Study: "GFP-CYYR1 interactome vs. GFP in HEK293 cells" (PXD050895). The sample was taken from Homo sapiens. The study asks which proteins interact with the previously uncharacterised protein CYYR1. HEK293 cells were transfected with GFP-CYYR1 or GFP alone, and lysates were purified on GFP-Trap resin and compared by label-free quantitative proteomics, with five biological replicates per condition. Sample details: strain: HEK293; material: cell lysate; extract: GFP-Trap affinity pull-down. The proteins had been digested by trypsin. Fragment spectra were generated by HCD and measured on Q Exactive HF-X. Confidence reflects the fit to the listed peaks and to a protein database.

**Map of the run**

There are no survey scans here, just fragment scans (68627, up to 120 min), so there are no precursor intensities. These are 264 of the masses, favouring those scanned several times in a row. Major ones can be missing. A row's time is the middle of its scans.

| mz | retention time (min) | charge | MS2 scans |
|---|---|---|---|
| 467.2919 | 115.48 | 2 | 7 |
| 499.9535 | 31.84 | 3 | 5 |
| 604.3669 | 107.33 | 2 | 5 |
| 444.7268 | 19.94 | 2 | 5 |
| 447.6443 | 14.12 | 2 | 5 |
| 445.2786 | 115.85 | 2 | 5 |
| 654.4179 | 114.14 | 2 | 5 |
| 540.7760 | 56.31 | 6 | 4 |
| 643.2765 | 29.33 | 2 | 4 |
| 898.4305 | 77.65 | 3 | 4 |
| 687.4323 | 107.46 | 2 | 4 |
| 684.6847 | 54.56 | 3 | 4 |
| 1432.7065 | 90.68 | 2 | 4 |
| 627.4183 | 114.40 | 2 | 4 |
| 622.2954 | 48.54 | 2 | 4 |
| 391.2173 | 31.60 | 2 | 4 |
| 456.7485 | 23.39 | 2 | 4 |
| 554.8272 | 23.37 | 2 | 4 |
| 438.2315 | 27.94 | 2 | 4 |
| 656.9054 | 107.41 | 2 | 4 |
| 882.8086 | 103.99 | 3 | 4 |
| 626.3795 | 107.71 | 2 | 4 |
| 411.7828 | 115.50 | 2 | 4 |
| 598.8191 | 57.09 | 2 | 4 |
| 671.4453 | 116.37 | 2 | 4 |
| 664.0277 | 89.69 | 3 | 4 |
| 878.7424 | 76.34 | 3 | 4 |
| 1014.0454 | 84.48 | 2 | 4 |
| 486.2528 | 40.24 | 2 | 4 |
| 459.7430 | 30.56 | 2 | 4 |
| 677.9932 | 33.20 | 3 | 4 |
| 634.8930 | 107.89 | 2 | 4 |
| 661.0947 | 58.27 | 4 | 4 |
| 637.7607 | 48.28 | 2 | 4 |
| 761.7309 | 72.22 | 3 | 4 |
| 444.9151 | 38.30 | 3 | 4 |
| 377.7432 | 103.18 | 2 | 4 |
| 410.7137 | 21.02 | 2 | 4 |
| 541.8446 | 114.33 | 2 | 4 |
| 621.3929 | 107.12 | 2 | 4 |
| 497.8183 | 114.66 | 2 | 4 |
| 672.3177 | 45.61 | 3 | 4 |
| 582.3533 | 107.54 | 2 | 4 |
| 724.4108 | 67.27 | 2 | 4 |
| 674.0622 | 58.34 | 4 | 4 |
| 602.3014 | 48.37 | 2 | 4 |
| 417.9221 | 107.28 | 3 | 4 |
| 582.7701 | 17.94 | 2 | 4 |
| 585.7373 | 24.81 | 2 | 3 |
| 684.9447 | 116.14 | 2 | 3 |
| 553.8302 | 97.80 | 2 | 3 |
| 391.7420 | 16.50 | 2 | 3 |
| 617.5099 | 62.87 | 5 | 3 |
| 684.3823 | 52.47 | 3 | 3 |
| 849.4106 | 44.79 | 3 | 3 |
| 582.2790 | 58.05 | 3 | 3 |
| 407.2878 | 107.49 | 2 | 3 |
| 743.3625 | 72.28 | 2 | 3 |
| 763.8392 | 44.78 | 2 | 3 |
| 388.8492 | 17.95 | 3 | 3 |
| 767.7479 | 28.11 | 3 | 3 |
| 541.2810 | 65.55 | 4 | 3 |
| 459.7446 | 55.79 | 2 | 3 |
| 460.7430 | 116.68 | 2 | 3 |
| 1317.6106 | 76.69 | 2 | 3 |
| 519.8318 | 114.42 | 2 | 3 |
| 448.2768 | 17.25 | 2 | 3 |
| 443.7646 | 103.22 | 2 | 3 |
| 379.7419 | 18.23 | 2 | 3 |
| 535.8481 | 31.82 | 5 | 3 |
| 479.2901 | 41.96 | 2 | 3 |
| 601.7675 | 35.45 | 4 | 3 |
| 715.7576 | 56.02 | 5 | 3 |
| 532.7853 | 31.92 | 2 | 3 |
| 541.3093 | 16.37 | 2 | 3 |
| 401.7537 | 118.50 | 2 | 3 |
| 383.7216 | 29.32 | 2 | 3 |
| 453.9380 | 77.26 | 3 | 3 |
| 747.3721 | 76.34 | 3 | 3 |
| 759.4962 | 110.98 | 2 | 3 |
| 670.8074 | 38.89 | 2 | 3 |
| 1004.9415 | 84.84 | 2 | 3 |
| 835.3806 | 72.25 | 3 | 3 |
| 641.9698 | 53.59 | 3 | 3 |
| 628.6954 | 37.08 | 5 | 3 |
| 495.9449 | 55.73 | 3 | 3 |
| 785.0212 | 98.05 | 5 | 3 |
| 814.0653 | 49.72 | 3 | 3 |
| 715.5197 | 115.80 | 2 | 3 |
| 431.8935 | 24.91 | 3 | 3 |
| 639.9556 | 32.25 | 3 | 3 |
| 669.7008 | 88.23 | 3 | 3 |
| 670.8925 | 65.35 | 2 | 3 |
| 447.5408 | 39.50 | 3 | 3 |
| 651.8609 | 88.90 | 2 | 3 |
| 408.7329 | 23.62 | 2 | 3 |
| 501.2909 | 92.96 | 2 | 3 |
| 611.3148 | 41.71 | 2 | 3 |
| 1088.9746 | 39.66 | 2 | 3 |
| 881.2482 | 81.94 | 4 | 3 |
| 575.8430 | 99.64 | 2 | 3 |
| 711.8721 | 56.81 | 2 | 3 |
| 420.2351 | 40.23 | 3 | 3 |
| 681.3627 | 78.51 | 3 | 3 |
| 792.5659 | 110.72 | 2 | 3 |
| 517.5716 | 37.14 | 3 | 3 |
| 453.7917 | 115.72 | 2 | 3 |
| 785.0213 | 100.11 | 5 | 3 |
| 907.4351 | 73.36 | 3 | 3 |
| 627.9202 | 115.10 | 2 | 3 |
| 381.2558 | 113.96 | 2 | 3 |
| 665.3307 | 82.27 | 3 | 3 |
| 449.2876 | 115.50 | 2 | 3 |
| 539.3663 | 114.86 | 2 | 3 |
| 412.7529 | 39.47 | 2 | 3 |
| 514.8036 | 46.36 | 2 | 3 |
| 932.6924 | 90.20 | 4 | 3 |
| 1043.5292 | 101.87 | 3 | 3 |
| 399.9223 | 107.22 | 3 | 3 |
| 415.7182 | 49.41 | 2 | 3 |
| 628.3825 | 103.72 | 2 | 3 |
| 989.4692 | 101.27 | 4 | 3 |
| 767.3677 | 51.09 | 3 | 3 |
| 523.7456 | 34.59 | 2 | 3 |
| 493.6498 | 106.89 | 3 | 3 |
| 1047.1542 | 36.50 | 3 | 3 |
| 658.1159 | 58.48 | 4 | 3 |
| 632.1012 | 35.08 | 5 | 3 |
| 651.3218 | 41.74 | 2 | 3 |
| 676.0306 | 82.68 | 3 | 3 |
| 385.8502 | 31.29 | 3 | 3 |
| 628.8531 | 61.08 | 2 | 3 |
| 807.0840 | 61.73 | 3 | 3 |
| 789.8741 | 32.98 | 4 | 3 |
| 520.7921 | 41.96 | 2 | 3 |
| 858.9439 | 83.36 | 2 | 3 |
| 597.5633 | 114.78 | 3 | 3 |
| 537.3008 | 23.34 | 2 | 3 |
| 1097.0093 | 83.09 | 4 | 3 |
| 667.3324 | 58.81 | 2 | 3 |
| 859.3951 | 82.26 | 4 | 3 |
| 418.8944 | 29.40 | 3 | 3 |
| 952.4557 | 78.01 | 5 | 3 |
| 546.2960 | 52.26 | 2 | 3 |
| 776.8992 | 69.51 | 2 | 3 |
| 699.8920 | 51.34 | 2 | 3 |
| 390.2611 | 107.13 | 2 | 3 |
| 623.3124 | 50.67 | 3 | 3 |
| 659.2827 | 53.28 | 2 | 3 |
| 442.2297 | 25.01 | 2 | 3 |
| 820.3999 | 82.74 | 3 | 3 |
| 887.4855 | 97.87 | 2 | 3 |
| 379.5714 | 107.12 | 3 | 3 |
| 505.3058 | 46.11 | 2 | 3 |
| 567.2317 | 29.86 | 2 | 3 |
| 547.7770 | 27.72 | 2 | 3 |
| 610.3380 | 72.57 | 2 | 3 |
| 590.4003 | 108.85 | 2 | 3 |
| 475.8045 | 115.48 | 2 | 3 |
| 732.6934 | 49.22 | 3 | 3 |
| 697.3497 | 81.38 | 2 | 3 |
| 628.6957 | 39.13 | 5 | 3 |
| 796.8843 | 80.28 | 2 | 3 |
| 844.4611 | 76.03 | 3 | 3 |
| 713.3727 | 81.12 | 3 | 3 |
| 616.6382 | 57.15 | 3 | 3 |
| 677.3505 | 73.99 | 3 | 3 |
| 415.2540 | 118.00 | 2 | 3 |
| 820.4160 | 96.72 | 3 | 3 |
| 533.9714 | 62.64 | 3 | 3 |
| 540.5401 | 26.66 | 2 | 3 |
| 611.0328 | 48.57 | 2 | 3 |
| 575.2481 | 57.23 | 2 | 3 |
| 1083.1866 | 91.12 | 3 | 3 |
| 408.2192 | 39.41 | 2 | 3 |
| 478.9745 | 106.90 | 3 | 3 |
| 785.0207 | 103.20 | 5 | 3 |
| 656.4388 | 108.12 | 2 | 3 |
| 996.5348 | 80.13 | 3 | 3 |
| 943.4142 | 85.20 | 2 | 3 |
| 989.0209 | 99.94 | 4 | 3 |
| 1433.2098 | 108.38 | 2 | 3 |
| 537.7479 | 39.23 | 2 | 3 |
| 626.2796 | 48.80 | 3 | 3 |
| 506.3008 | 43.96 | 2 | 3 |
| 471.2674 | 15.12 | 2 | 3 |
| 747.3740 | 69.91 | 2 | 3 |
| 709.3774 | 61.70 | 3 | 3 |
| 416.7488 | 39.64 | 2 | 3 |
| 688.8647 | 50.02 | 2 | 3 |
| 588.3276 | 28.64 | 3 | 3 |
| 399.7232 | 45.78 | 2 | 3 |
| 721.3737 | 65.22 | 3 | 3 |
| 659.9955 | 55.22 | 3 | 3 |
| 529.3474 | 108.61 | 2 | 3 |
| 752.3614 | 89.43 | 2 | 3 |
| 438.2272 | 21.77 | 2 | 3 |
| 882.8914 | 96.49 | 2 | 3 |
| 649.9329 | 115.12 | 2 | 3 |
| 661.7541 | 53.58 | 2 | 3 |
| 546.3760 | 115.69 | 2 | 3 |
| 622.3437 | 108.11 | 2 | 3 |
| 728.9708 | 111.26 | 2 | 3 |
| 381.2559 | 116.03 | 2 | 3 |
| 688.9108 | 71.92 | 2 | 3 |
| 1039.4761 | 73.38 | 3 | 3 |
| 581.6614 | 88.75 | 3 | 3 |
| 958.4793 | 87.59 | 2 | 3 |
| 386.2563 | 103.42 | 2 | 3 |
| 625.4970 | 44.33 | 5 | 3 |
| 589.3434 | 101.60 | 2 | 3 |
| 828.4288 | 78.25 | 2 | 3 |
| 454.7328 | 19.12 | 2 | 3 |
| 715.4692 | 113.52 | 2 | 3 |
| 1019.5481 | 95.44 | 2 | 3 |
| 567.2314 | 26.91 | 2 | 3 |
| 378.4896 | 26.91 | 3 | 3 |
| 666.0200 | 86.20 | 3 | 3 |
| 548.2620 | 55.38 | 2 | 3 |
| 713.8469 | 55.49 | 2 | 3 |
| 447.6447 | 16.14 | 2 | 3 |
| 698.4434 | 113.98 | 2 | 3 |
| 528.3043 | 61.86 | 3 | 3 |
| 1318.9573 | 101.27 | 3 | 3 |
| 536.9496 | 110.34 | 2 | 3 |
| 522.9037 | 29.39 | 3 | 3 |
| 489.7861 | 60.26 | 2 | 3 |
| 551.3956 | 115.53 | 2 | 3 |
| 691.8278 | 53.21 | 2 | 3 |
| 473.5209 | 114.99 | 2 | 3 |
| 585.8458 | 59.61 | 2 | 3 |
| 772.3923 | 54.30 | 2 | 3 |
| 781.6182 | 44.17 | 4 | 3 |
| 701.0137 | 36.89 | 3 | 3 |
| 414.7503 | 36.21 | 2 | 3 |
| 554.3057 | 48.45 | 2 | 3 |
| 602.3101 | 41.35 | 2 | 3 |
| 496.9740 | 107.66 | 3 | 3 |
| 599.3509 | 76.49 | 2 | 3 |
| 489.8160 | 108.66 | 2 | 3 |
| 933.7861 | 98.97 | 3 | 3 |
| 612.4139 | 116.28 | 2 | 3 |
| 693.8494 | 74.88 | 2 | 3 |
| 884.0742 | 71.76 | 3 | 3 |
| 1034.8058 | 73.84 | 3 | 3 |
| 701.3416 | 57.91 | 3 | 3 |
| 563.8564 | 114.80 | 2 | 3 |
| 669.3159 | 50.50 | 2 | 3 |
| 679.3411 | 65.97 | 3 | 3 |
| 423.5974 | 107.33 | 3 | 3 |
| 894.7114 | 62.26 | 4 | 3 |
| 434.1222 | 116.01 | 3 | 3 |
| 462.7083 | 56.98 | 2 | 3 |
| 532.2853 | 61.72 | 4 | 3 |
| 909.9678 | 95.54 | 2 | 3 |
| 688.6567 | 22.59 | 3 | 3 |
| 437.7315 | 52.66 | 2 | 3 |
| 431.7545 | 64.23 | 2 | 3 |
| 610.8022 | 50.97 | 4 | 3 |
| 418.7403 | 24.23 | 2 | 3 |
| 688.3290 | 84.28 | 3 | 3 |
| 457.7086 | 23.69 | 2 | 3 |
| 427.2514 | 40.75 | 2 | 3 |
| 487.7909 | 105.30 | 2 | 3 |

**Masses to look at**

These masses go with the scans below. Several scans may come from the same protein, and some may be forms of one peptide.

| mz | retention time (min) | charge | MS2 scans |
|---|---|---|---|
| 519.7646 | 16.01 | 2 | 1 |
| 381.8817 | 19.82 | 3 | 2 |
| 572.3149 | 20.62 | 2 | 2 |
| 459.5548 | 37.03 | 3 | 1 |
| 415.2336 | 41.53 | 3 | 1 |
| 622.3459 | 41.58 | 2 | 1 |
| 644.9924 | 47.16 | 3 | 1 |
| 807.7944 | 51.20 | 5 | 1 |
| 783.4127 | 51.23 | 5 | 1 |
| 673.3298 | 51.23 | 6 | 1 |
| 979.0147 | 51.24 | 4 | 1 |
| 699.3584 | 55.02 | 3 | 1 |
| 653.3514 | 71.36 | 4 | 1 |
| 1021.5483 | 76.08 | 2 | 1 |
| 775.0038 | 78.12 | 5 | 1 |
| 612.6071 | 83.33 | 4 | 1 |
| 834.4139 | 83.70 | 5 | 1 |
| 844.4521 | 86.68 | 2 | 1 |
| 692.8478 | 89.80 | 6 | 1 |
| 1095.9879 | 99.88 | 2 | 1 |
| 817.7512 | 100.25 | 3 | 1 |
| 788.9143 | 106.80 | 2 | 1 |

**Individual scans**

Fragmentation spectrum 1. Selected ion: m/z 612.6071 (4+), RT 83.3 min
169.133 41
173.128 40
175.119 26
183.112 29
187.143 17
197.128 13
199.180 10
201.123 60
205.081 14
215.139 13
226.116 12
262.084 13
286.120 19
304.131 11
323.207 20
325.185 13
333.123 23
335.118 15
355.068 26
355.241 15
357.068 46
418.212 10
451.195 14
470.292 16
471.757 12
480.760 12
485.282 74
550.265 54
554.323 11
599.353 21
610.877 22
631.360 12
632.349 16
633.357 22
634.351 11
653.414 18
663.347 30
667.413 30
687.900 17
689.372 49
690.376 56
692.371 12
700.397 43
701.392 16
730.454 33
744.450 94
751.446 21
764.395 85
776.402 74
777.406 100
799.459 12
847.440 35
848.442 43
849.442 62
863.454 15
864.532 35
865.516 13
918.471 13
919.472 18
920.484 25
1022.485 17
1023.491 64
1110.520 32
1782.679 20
Assignments:
175.119: y1
355.241: b3
451.195: y3
470.292: internal-LLKD
471.757: y8-H2O(2+)
480.760: y8(2+)
550.265: y4
554.323: b10(2+)
599.353: y5-CH4SO
610.877: b11(2+)
663.347: y5
667.413: b12(2+)
700.397: y6-CH4SO
744.450: b14(2+)
751.446: b7
764.395: y6
863.454: y7
864.532: b8
Peptide candidates:
#1 VRVPEGLLKDLLPGPVTLVM[+15.9949]ER 0.99
Source protein: Threonylcarbamoyl-AMP synthase (YRDC, Q86U90)

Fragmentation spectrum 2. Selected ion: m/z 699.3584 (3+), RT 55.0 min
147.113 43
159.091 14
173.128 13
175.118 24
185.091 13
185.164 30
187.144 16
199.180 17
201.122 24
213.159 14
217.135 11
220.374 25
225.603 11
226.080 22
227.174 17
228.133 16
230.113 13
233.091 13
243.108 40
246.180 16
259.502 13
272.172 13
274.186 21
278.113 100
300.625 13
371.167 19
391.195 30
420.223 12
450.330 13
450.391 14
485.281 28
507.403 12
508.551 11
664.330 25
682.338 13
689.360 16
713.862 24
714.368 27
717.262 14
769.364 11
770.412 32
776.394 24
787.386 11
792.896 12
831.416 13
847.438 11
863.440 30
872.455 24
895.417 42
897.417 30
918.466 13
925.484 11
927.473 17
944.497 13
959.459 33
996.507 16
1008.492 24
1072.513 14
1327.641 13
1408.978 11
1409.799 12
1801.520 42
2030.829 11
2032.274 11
Assignments:
147.113: y1
159.091: Imm-W
226.080: b2-NH3
243.108: b2
246.180: y2
371.167: b3
664.330: y10(2+)
713.862: y11(2+)
714.368: y11(2+) isotope
770.412: y12(2+)
863.440: y13(2+)
918.466: y14-H2O(2+)
927.473: y14(2+)
1327.641: y10
Peptide candidates:
#1 NQQWLVYDQQREVYVK 0.90
Source protein: Centrosomal protein of 55 kDa (CEP55, Q53EZ4)

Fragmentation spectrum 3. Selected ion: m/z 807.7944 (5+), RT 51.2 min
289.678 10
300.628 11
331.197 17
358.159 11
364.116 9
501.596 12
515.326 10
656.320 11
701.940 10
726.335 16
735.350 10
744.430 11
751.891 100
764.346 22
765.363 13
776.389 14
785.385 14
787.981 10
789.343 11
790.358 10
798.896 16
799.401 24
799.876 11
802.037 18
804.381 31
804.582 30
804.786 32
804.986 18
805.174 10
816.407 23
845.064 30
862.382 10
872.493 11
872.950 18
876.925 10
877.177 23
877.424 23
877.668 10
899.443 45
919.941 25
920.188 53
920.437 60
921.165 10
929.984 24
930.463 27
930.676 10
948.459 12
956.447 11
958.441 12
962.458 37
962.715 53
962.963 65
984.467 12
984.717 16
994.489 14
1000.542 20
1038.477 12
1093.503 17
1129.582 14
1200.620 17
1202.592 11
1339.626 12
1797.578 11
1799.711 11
Assignments:
501.596: y13(3+)
726.335: b21(3+)
751.891: y13(2+)
764.346: b22(3+)
802.037: b23(3+)
804.381: parent-NH3(5+)
804.582: parent-NH3(5+) isotope
804.786: parent-NH3(5+) 2nd isotope
804.986: parent-NH3(5+) 3rd isotope
816.407: y14(2+)
845.064: b24(3+)
872.950: y15(2+)
877.424: b25(3+)
899.443: y24(3+)
920.437: b26(3+)
929.984: y16(2+)
994.489: y17(2+)
1038.477: b11-NH3
1202.592: b12
1339.626: b13
Peptide candidates:
#1 TSGIGDSRPPSFHPNVSSSHENLEPETETESVVSLRR 0.90
Source protein: Segment polarity protein dishevelled homolog DVL-2 (DVL2, O14641)

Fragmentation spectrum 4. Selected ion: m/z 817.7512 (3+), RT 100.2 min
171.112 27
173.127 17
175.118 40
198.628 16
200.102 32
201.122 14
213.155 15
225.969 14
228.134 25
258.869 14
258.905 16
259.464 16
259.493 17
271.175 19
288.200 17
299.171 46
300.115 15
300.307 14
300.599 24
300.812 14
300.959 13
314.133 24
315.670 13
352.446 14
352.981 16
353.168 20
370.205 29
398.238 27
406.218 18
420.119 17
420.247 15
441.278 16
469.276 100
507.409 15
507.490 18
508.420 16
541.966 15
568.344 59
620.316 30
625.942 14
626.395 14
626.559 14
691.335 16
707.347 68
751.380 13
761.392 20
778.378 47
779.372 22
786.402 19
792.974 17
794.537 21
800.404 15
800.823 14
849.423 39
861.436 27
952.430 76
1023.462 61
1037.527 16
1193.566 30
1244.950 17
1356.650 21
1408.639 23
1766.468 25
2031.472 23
Assignments:
171.112: internal-AV
175.118: y1
200.102: b3
228.134: internal-GAV
271.175: y2-NH3
288.200: y2
299.171: b4
314.133: internal-PTD
398.238: b5
441.278: a6
469.276: b6
568.344: b7
620.316: y6
707.347: y7
751.380: y23(3+)
778.378: y8
849.423: y9
952.430: y10
1023.462: y11
1193.566: y13
Peptide candidates:
#1 AGAVVAVPTDTLYGLACAASCSAALR 0.99
Source protein: Threonylcarbamoyl-AMP synthase (YRDC, Q86U90)

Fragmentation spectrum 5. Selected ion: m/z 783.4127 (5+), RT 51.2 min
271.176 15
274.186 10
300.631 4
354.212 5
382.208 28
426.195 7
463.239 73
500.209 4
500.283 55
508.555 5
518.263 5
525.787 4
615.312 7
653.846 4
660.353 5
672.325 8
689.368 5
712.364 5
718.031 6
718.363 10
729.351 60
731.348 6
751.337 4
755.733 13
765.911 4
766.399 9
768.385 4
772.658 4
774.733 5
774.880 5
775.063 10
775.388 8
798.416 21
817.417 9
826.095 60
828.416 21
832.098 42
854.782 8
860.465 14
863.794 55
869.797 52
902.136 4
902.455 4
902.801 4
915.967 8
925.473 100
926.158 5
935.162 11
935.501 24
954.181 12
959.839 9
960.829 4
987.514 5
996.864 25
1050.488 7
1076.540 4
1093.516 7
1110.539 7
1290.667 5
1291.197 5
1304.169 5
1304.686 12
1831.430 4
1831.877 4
Assignments:
274.186: y2
382.208: b3-NH3
426.195: internal-PVGGD
463.239: y9(2+)
500.283: y4
518.263: y10-H2O(2+)
525.787: b11(2+)
615.312: y5
653.846: y13(2+)
660.353: b14(2+)
672.325: y6
718.031: b22(3+)
718.363: b22(3+) isotope
729.351: y7
755.733: b23(3+)
765.911: b16(2+)
774.733: b24(3+)
775.063: b24(3+) isotope
798.416: b25(3+)
828.416: y8
832.098: b26(3+)
869.797: b27(3+)
902.136: b28(3+)
915.967: b19(2+)
925.473: y9
935.162: b29(3+)
935.501: b29(3+) isotope
954.181: b30(3+)
996.864: b31(3+)
1076.540: b22(2+)
1093.516: y11-NH3
1110.539: y11
1304.169: b27(2+)
Peptide candidates:
#1 LREGAAPGAARPTAPNAQTPSHLGATLPVGQPVGGDPEVR 0.99
Source protein: SHC-transforming protein 1 (SHC1, P29353)

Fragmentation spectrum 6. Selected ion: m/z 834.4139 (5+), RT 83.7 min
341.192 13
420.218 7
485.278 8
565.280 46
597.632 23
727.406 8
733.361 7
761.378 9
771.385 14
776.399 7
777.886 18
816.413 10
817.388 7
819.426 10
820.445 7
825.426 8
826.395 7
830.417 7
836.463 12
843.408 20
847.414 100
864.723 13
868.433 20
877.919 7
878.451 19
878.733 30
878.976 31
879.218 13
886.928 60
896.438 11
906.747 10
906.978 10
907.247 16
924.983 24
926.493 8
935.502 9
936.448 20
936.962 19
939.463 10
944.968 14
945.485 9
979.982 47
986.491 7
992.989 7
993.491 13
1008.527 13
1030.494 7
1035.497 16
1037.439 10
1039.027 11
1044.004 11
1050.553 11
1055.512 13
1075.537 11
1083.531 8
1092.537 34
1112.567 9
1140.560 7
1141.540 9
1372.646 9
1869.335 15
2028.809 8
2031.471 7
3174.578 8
Assignments:
341.192: y3
565.280: b14(3+)
597.632: b15(3+)
733.361: y12-H2O(2+)
771.385: y6
777.886: y13(2+)
843.408: y14(2+)
847.414: b14(2+)
877.919: y15-H2O(2+)
886.928: y15(2+)
936.448: y16(2+)
939.463: y8-H2O
979.982: y17(2+)
992.989: b17(2+)
993.491: b17(2+) isotope
1035.497: y18-NH3(2+)
1044.004: y18(2+)
1083.531: y19-H2O(2+)
1092.537: y19(2+)
1140.560: b20-NH3(2+)
Peptide candidates:
#1 DLFDM[+15.9949]KPFEDALRVPPPPQSVSMAEQLRGEPWFHGK 0.90
Source protein: SHC-transforming protein 1 (SHC1, P29353)

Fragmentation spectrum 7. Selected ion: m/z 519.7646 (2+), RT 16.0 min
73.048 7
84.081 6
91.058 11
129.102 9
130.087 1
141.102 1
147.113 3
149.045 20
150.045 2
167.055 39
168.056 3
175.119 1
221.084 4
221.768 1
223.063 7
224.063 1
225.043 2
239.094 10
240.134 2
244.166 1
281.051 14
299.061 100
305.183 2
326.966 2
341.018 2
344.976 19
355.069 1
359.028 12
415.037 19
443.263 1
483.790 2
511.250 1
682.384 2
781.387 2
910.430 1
Assignments:
84.081: Imm-K-NH3
129.102: y1-H2O
130.087: y1-NH3
147.113: y1
240.134: b2-H2O
305.183: y3
511.250: parent-NH3(2+)
781.387: y8
910.430: y9
Peptide candidates:
#1 KESFGGQGTK 0.90
Source protein: WD repeat-containing protein 91 (WDR91, A4D1P6)

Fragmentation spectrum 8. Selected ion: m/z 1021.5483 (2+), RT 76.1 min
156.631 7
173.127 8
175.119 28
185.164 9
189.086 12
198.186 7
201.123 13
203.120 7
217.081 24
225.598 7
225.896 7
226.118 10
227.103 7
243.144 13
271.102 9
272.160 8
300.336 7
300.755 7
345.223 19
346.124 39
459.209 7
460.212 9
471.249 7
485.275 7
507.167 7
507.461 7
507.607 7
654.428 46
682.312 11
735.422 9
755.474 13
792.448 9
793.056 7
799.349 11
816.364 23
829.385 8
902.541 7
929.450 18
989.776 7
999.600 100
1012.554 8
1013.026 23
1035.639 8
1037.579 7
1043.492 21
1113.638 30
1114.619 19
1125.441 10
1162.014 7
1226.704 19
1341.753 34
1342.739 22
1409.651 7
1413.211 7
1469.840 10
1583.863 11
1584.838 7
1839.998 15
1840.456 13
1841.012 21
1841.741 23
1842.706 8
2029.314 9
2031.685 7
Assignments:
175.119: y1
189.086: a2
217.081: b2
243.144: internal-NK
345.223: y3
346.124: b3
459.209: b4
654.428: y6
735.422: y13(2+)
755.474: y7
792.448: y14(2+)
799.349: b7-NH3
816.364: b7
902.541: y8
929.450: b8
999.600: y9
1012.554: parent-H2O(2+)
1013.026: parent-NH3(2+)
1043.492: b9
1113.638: y10
1226.704: y11
1341.753: y12
1469.840: y13
1583.863: y14
Peptide candidates:
#1 SEELNKDLNPFTPLVGIR 0.99
Source protein: Threonylcarbamoyl-AMP synthase (YRDC, Q86U90)

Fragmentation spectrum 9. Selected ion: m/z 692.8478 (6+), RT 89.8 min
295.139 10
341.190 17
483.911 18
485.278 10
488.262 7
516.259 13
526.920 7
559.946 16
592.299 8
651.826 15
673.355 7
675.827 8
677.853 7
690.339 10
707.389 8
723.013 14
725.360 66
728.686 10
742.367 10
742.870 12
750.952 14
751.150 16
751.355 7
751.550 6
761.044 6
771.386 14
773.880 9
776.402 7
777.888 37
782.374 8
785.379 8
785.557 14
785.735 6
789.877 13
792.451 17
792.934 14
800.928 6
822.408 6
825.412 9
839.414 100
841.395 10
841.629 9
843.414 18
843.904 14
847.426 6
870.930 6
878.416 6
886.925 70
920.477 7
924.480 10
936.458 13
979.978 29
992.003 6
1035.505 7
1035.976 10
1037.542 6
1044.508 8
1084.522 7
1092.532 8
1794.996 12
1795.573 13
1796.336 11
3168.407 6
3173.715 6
Compared with scan 6, the neutral mass is about 15.99 Da lighter. The peaks in common include that scan's y3, y6, y13(2+), y14(2+), y15(2+), y17(2+) and y19(2+). Shifted by that mass, divided by the ion's charge: scan 6's b14(2+) to 839.414, b14(3+) to 559.946, b15(3+) to 592.299.
Assignments:
341.190: y3
488.262: y4
526.920: b13(3+)
559.946: b14(3+)
592.299: b15(3+)
677.853: y11(2+)
728.686: y19(3+)
742.367: y12(2+)
742.870: y12(2+) isotope
761.044: b20(3+)
771.386: y6
777.888: y13(2+)
789.877: b13(2+)
839.414: b14(2+)
843.414: y14(2+)
878.416: y15-NH3(2+)
886.925: y15(2+)
936.458: b16(2+)
979.978: y17(2+)
1035.505: y18-NH3(2+)
1092.532: y19(2+)
Peptide candidates:
#1 DLFDMKPFEDALRVPPPPQSVSMAEQLRGEPWFHGK 0.90
Source protein: SHC-transforming protein 1 (SHC1, P29353)

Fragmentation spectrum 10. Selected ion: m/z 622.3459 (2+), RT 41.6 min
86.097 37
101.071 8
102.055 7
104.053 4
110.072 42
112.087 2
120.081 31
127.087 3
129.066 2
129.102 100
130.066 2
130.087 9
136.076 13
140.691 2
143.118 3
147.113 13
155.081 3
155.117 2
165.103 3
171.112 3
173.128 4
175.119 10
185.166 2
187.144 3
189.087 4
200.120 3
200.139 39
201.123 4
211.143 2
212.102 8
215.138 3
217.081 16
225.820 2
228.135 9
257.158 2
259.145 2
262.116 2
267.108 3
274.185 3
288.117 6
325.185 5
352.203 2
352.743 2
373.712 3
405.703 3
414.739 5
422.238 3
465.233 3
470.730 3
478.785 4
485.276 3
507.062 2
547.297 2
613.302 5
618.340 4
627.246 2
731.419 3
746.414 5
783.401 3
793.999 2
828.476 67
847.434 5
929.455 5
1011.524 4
Assignments:
86.097: Imm-L/I
102.055: Imm-E
112.087: Imm-R-NH3
175.119: y1
189.087: a2
217.081: b2
288.117: b3
414.739: y8(2+)
478.785: y9(2+)
547.297: y5
618.340: y6
731.419: y7
828.476: y8
Peptide candidates:
#1 SEAKPLAVCLGR 0.99
Source protein: Threonylcarbamoyl-AMP synthase (YRDC, Q86U90)

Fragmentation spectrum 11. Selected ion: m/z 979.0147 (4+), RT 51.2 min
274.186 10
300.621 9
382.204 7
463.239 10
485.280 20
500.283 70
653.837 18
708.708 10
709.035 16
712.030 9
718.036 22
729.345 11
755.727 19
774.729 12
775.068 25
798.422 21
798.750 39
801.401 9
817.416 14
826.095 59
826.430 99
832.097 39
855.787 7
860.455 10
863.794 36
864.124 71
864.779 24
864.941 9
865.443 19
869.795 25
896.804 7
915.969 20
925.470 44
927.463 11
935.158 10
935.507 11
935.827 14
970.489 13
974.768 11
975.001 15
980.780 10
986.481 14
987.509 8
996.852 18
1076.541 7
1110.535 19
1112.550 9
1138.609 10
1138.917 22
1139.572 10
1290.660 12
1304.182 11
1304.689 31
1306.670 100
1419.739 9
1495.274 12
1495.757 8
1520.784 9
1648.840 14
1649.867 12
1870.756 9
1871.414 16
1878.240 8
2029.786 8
The same neutral mass as scan 5, at another charge and at about the same time. The peaks in common include scan 5's b31(3+), y2, y4, y7, y9, y9(2+), y11 and y13(2+).
Assignments:
274.186: y2
382.204: b3-NH3
463.239: y9(2+)
500.283: y4
653.837: y13(2+)
718.036: b22(3+)
729.345: y7
755.727: b23(3+)
774.729: b24(3+)
775.068: b24(3+) isotope
798.422: b25(3+)
798.750: b25(3+) isotope
832.097: b26(3+)
865.443: b18(2+)
869.795: b27(3+)
915.969: b19(2+)
925.470: y9
935.158: b29(3+)
974.768: parent-NH3(4+)
996.852: b31(3+)
1076.541: b22(2+)
1110.535: y11
1138.609: b36(3+)
1304.182: b27(2+)
1304.689: b27(2+) isotope
1306.670: y13
1419.739: y14
1520.784: y15
1648.840: y17
1649.867: b35(2+)
Peptide candidates:
#1 LREGAAPGAARPTAPNAQTPSHLGATLPVGQPVGGDPEVR 0.90
Source protein: SHC-transforming protein 1 (SHC1, P29353)

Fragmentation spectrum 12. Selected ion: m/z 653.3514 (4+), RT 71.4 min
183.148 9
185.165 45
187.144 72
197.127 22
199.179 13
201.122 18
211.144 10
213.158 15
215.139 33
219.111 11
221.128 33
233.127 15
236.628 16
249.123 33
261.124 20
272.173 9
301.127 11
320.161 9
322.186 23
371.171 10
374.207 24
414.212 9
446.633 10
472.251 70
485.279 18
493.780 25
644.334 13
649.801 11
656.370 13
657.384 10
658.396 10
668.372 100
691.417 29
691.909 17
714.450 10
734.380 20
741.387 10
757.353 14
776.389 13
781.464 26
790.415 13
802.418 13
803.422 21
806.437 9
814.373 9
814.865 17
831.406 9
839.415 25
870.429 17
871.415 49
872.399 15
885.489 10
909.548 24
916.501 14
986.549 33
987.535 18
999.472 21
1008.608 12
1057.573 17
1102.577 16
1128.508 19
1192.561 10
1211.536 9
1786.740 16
Assignments:
185.165: a2
213.158: b2
236.628: y4(2+)
374.207: internal-PYL
414.212: internal-IYH
472.251: y4
668.372: y6
691.417: y12(2+)
714.450: internal-PYLVKI
741.387: b6
781.464: y7
870.429: b7
909.548: y8
999.472: b8
1008.608: y9
1128.508: b9
1211.536: b10-H2O
Peptide candidates:
#1 VIYHLDEEETPYLVKIPVPAER 0.99
Source protein: Segment polarity protein dishevelled homolog DVL-2 (DVL2, O14641)

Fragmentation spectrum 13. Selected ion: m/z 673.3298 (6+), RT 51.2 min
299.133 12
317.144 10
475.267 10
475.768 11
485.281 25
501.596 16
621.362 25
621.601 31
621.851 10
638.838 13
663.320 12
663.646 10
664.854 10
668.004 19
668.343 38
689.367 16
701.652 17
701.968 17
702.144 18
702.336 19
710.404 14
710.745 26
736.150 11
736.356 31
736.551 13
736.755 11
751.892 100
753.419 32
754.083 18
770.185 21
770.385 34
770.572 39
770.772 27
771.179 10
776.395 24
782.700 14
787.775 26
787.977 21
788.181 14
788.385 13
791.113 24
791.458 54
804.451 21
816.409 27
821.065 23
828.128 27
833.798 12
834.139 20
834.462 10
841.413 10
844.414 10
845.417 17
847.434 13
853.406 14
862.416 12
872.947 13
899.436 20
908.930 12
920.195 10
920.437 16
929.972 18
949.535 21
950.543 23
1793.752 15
The same neutral mass as scan 3, in a different charge state and at about the same time. The peaks in common include scan 3's b26(3+), y13(2+), y13(3+), y14(2+), y15(2+), y16(2+) and y24(3+).
Assignments:
501.596: y13(3+)
638.838: y11(2+)
663.320: y17(3+)
751.892: y13(2+)
816.409: y14(2+)
853.406: b9-H2O
872.947: y15(2+)
899.436: y24(3+)
920.437: b26(3+)
929.972: y16(2+)
Peptide candidates:
#1 TSGIGDSRPPSFHPNVSSSHENLEPETETESVVSLRR 0.60
Source protein: Segment polarity protein dishevelled homolog DVL-2 (DVL2, O14641), if the peptide is right

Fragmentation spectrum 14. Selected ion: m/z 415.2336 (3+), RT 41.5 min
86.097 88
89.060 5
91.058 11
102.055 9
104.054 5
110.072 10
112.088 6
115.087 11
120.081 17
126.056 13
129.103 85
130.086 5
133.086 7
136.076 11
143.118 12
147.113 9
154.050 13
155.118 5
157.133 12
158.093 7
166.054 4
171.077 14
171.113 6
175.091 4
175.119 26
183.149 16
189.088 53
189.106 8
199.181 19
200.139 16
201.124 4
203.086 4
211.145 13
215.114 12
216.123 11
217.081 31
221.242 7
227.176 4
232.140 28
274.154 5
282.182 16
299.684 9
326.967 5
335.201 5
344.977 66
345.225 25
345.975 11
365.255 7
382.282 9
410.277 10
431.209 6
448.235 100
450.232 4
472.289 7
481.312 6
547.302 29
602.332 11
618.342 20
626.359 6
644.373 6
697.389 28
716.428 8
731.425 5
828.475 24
The same neutral mass as scan 10, at another charge and at about the same time. Recurring here: scan 10's b2, y1, y5, y6, y7 and y8.
Assignments:
86.097: Imm-L/I
102.055: Imm-E
112.088: Imm-R-NH3
143.118: internal-AV-CO
158.093: y1-NH3
171.113: internal-AV
175.091: internal-VC-CO
175.119: y1
183.149: internal-PL-CO
189.088: a2
200.139: internal-AK
203.086: internal-VC
211.145: internal-PL
215.114: y2-NH3
217.081: b2
232.140: y2
274.154: y5(2+)
282.182: internal-PLA
345.225: y3
410.277: internal-AKPL
431.209: y4-NH3
448.235: y4
450.232: b9(2+)
547.302: y5
618.342: y6
697.389: b7
731.425: y7
828.475: y8
Peptide candidates:
#1 SEAKPLAVCLGR 0.99
Source protein: Threonylcarbamoyl-AMP synthase (YRDC, Q86U90)

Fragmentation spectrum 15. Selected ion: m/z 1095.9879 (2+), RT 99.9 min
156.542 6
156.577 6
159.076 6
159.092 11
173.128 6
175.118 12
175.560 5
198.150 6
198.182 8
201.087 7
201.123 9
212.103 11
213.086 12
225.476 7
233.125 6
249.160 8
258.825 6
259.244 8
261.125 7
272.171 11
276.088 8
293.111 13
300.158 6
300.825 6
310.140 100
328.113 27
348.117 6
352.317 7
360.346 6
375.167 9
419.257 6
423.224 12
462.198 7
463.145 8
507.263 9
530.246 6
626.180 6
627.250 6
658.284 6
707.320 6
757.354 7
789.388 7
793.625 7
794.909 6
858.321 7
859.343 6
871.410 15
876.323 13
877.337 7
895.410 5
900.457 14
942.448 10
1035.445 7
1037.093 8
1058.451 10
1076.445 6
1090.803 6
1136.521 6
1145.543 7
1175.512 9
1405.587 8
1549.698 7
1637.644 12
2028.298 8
Assignments:
293.111: y2-NH3
310.140: y2
328.113: internal-PDD
375.167: internal-PNY
423.224: y3
462.198: internal-PNYS
858.321: b8-H2O
876.323: b8
1058.451: b10-H2O
1076.445: b10
1175.512: b11
1405.587: b13
1637.644: b15-H2O
Peptide candidates:
#1 SSPDDPNYSLVDDYSLLYQ 0.90
Source protein: Proline-serine-threonine phosphatase-interacting protein 2 (PSTPIP2, Q9H939)

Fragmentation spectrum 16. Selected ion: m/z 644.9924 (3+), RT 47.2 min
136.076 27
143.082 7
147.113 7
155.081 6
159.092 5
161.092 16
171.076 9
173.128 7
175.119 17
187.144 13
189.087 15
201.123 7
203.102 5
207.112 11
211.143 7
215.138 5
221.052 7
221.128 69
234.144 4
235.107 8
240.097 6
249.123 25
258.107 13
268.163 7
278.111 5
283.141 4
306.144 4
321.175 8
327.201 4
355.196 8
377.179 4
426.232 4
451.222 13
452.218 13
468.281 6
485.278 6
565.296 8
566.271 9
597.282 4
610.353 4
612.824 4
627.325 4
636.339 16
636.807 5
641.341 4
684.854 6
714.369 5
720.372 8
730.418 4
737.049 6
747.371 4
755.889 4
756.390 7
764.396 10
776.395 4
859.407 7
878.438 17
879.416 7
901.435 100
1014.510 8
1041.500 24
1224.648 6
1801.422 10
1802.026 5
Assignments:
161.092: a2
171.076: b2-H2O
175.119: y1
189.087: b2
258.107: b3-H2O
268.163: internal-GPL
306.144: internal-SFA
355.196: internal-SGPL
377.179: internal-SFAA
451.222: y7(2+)
612.824: y10(2+)
641.341: y11(2+)
684.854: y12(2+)
720.372: y13(2+)
747.371: y14-NH3(2+)
755.889: y14(2+)
756.390: y14(2+) isotope
901.435: y7
1014.510: y8
1224.648: y10
Peptide candidates:
#1 TSSFAASGPLIPEENKER 0.99
Source protein: AP-4 complex subunit beta-1 (AP4B1, Q9Y6B7)

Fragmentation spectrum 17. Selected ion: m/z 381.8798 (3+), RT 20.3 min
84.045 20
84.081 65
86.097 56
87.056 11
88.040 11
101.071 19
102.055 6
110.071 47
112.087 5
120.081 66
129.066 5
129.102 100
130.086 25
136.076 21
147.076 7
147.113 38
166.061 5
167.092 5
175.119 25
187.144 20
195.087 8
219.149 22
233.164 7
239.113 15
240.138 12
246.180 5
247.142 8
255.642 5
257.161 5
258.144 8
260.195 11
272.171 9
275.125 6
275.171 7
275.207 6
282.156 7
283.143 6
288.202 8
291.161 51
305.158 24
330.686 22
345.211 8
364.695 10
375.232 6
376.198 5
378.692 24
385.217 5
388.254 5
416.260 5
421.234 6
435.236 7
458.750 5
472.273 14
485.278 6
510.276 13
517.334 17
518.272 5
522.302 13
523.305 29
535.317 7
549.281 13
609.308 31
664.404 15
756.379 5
Assignments:
84.045: Imm-E-H2O
84.081: Imm-K-NH3
86.097: Imm-L/I
101.071: Imm-Q
102.055: Imm-E
110.071: Imm-H
112.087: Imm-R-NH3
120.081: b2-NH3(2+)
129.102: y1-H2O
130.086: y1-NH3
147.113: y1
257.161: y2-H2O
258.144: y2-NH3
275.171: y2
305.158: b5(2+)
378.692: b6(2+)
385.217: b3
388.254: y3
435.236: b7(2+)
535.317: y4
609.308: b5
756.379: b6
Peptide candidates:
#1 VRESHFLQK 0.99
Source protein: Protein KHNYN (KHNYN, O15037)

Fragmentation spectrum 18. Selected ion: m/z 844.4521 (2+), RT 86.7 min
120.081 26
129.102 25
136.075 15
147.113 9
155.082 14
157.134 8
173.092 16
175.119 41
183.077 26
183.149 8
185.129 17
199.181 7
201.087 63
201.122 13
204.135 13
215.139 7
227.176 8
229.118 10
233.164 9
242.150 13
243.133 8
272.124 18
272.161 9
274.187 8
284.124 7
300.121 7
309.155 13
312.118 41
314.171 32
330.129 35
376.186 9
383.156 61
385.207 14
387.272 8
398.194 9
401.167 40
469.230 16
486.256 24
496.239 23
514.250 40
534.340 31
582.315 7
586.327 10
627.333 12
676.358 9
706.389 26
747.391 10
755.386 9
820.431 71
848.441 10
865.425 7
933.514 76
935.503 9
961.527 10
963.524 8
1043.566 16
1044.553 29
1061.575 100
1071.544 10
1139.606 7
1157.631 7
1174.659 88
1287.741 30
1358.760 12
Assignments:
120.081: Imm-F
157.134: internal-AL-CO
173.092: a2
175.119: y1
183.077: b2-H2O
185.129: internal-AL
199.181: internal-LL-CO
201.087: b2
227.176: internal-LL
242.150: internal-LQ
272.124: internal-AEA
274.187: y2
312.118: b3-H2O
314.171: internal-EAL
330.129: b3
376.186: internal-DFL
383.156: b4-H2O
385.207: internal-AEAL
387.272: y3
401.167: b4
486.256: a5
496.239: b5-H2O
514.250: b5
534.340: y4
627.333: b6
706.389: y6
755.386: b7
820.431: y7
933.514: y8
1043.566: y9-H2O
1044.553: y9-NH3
1061.575: y9
1157.631: y10-NH3
1174.659: y10
1287.741: y11
Peptide candidates:
#1 EAEALLQLNGDFLVR 0.99
Source protein: SHC-transforming protein 1 (SHC1, P29353)

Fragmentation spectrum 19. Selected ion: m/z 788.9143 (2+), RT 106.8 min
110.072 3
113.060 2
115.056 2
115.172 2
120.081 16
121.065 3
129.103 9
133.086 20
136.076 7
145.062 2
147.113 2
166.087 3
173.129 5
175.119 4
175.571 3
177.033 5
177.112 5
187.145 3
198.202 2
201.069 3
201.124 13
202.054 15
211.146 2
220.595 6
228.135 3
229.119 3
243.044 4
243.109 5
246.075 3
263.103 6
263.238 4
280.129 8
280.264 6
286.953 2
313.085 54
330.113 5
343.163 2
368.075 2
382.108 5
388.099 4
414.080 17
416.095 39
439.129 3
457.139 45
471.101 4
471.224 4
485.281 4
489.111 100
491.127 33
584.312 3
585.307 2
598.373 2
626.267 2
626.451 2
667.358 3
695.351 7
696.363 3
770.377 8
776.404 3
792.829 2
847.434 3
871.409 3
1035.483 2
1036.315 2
Assignments:
120.081: Imm-F
166.087: y1
201.124: a2
229.119: b2
263.103: y2-NH3
280.129: y2
343.163: b3
471.224: b4
584.312: b5
871.409: b8
Peptide candidates:
#1 DINQLSEALLSLNF 0.90
Source protein: Protein KHNYN (KHNYN, O15037)

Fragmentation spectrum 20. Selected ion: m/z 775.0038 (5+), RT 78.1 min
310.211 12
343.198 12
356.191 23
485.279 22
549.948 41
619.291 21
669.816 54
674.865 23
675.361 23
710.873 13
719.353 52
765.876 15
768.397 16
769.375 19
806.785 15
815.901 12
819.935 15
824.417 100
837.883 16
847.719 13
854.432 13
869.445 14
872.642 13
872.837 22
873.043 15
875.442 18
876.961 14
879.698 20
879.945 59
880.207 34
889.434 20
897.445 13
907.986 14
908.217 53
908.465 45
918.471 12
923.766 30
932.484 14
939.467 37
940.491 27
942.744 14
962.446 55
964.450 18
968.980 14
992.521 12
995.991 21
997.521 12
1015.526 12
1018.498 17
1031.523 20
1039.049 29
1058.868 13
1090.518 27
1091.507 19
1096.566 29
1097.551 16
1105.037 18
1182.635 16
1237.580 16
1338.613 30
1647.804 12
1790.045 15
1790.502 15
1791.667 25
Assignments:
310.211: internal-PLV
343.198: internal-QIT
356.191: b3
549.948: y14(3+)
619.291: y10(2+)
669.816: y11(2+)
719.353: y12(2+)
815.901: y14-NH3(2+)
824.417: y14(2+)
879.945: y15-H2O(2+)
897.445: b8-NH3
932.484: b16-NH3(2+)
939.467: y16(2+)
962.446: y8
995.991: y17(2+)
997.521: b17(2+)
1015.526: y26(3+)
1031.523: y18(2+)
1039.049: b18-H2O(2+)
1090.518: y9
1096.566: y19-NH3(2+)
1237.580: y10
1338.613: y11
1647.804: y14
Peptide candidates:
#1 NQITQLESLKQLHEFAITEPLVTFQGETENREK 0.90
Source protein: Centrosomal protein of 55 kDa (CEP55, Q53EZ4)

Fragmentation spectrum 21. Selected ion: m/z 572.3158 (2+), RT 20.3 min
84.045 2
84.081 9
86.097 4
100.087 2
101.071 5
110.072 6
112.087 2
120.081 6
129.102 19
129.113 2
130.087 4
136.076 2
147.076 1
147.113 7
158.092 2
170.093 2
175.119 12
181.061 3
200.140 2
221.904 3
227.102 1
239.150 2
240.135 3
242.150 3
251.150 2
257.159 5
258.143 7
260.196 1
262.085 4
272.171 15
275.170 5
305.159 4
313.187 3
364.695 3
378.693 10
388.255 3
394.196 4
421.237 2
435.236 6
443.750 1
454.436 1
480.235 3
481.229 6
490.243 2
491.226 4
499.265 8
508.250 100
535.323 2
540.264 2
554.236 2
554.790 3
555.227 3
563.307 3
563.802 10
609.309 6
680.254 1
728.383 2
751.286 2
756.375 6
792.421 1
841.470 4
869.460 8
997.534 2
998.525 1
The same neutral mass as scan 17, in a different charge state and at about the same time. Recurring here: that scan's b5(2+), b6, b6(2+), b7(2+), y1, y2, y3 and y4.
Assignments:
84.045: Imm-E-H2O
84.081: Imm-K-NH3
86.097: Imm-L/I
101.071: Imm-Q
110.072: Imm-H
112.087: Imm-R-NH3
120.081: Imm-F
129.102: y1-H2O
129.113: Imm-R
130.087: y1-NH3
147.113: y1
239.150: b2-NH3
257.159: y2-H2O
258.143: y2-NH3
275.170: y2
305.159: b5(2+)
378.693: b6(2+)
388.255: y3
435.236: b7(2+)
499.265: b8(2+)
535.323: y4
563.307: parent-H2O(2+)
563.802: parent-NH3(2+)
609.309: b5
728.383: a6
756.375: b6
841.470: a7
869.460: b7
Peptide candidates:
#1 VRESHFLQK 0.98
Source protein: Protein KHNYN (KHNYN, O15037)

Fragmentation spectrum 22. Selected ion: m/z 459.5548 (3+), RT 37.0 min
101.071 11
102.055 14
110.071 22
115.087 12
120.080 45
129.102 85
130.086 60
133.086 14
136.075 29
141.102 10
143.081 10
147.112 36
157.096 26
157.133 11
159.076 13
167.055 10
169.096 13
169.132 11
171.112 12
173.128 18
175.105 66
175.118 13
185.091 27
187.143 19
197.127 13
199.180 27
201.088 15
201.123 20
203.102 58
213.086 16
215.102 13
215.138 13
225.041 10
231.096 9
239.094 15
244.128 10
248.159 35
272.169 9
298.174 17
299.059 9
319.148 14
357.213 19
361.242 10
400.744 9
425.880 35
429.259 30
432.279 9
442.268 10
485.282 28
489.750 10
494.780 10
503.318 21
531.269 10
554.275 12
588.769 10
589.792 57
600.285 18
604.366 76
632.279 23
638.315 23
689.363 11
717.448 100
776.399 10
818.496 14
Assignments:
120.080: Imm-F
129.102: y1-H2O
130.086: y1-NH3
136.075: Imm-Y
147.112: y1
173.128: a2
201.123: b2
588.769: y9(2+)
600.285: y10-CH4SO(2+)
632.279: y10(2+)
Peptide candidates:
#1 ISSYDDRFM[+15.9949]VK 0.90
Source protein: Protein KHNYN (KHNYN, O15037)

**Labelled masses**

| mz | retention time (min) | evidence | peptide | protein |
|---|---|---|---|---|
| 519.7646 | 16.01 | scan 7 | KESFGGQGTK | WDR91 |
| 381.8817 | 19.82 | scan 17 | VRESHFLQK | KHNYN |
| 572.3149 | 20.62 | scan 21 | VRESHFLQK | KHNYN |
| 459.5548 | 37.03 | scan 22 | ISSYDDRFM[+15.9949]VK | KHNYN |
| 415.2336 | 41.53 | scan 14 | SEAKPLAVCLGR | YRDC |
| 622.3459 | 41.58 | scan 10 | SEAKPLAVCLGR | YRDC |
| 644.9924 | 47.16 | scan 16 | TSSFAASGPLIPEENKER | AP4B1 |
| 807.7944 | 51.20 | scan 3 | TSGIGDSRPPSFHPNVSSSHENLEPETETESVVSLRR | DVL2 |
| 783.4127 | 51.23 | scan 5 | LREGAAPGAARPTAPNAQTPSHLGATLPVGQPVGGDPEVR | SHC1 |
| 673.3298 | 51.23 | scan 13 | TSGIGDSRPPSFHPNVSSSHENLEPETETESVVSLRR (uncertain) | DVL2, if the peptide is right |
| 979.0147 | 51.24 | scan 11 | LREGAAPGAARPTAPNAQTPSHLGATLPVGQPVGGDPEVR | SHC1 |
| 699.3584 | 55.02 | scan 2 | NQQWLVYDQQREVYVK | CEP55 |
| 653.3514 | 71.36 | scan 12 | VIYHLDEEETPYLVKIPVPAER | DVL2 |
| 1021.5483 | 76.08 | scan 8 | SEELNKDLNPFTPLVGIR | YRDC |
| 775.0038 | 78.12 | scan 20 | NQITQLESLKQLHEFAITEPLVTFQGETENREK | CEP55 |
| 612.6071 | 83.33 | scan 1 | VRVPEGLLKDLLPGPVTLVM[+15.9949]ER | YRDC |
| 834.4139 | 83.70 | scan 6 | DLFDM[+15.9949]KPFEDALRVPPPPQSVSMAEQLRGEPWFHGK | SHC1 |
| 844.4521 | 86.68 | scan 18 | EAEALLQLNGDFLVR | SHC1 |
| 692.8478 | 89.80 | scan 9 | DLFDMKPFEDALRVPPPPQSVSMAEQLRGEPWFHGK | SHC1 |
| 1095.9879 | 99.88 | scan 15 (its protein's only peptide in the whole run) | SSPDDPNYSLVDDYSLLYQ | PSTPIP2 (rests on one peptide) |
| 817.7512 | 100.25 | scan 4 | AGAVVAVPTDTLYGLACAASCSAALR | YRDC |
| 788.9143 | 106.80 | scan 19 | DINQLSEALLSLNF | KHNYN |

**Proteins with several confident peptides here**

- Scans 1, 4, 8, 10 and 14: 4 peptides of Threonylcarbamoyl-AMP synthase (YRDC, Q86U90). These scans cover residues 79-104, 113-124 and 134-173 of its 279 residues.
- Scans 2 and 20: 2 peptides of Centrosomal protein of 55 kDa (CEP55, Q53EZ4). These scans cover residues 181-196 and 389-421 of its 464 residues.
- Scans 3 and 12: 2 peptides of Segment polarity protein dishevelled homolog DVL-2 (DVL2, O14641). These scans cover residues 16-37 and 125-161 of its 736 residues. Scan 13 may belong here too.
- Scans 5, 6, 9, 11 and 18: 3 peptides of SHC-transforming protein 1 (SHC1, P29353). These scans cover residues 368-407, 457-492 and 497-511 of its 583 residues.
- Scans 17, 19, 21 and 22: 3 peptides of Protein KHNYN (KHNYN, O15037). These scans cover residues 492-500, 520-530 and 665-678 of its 678 residues.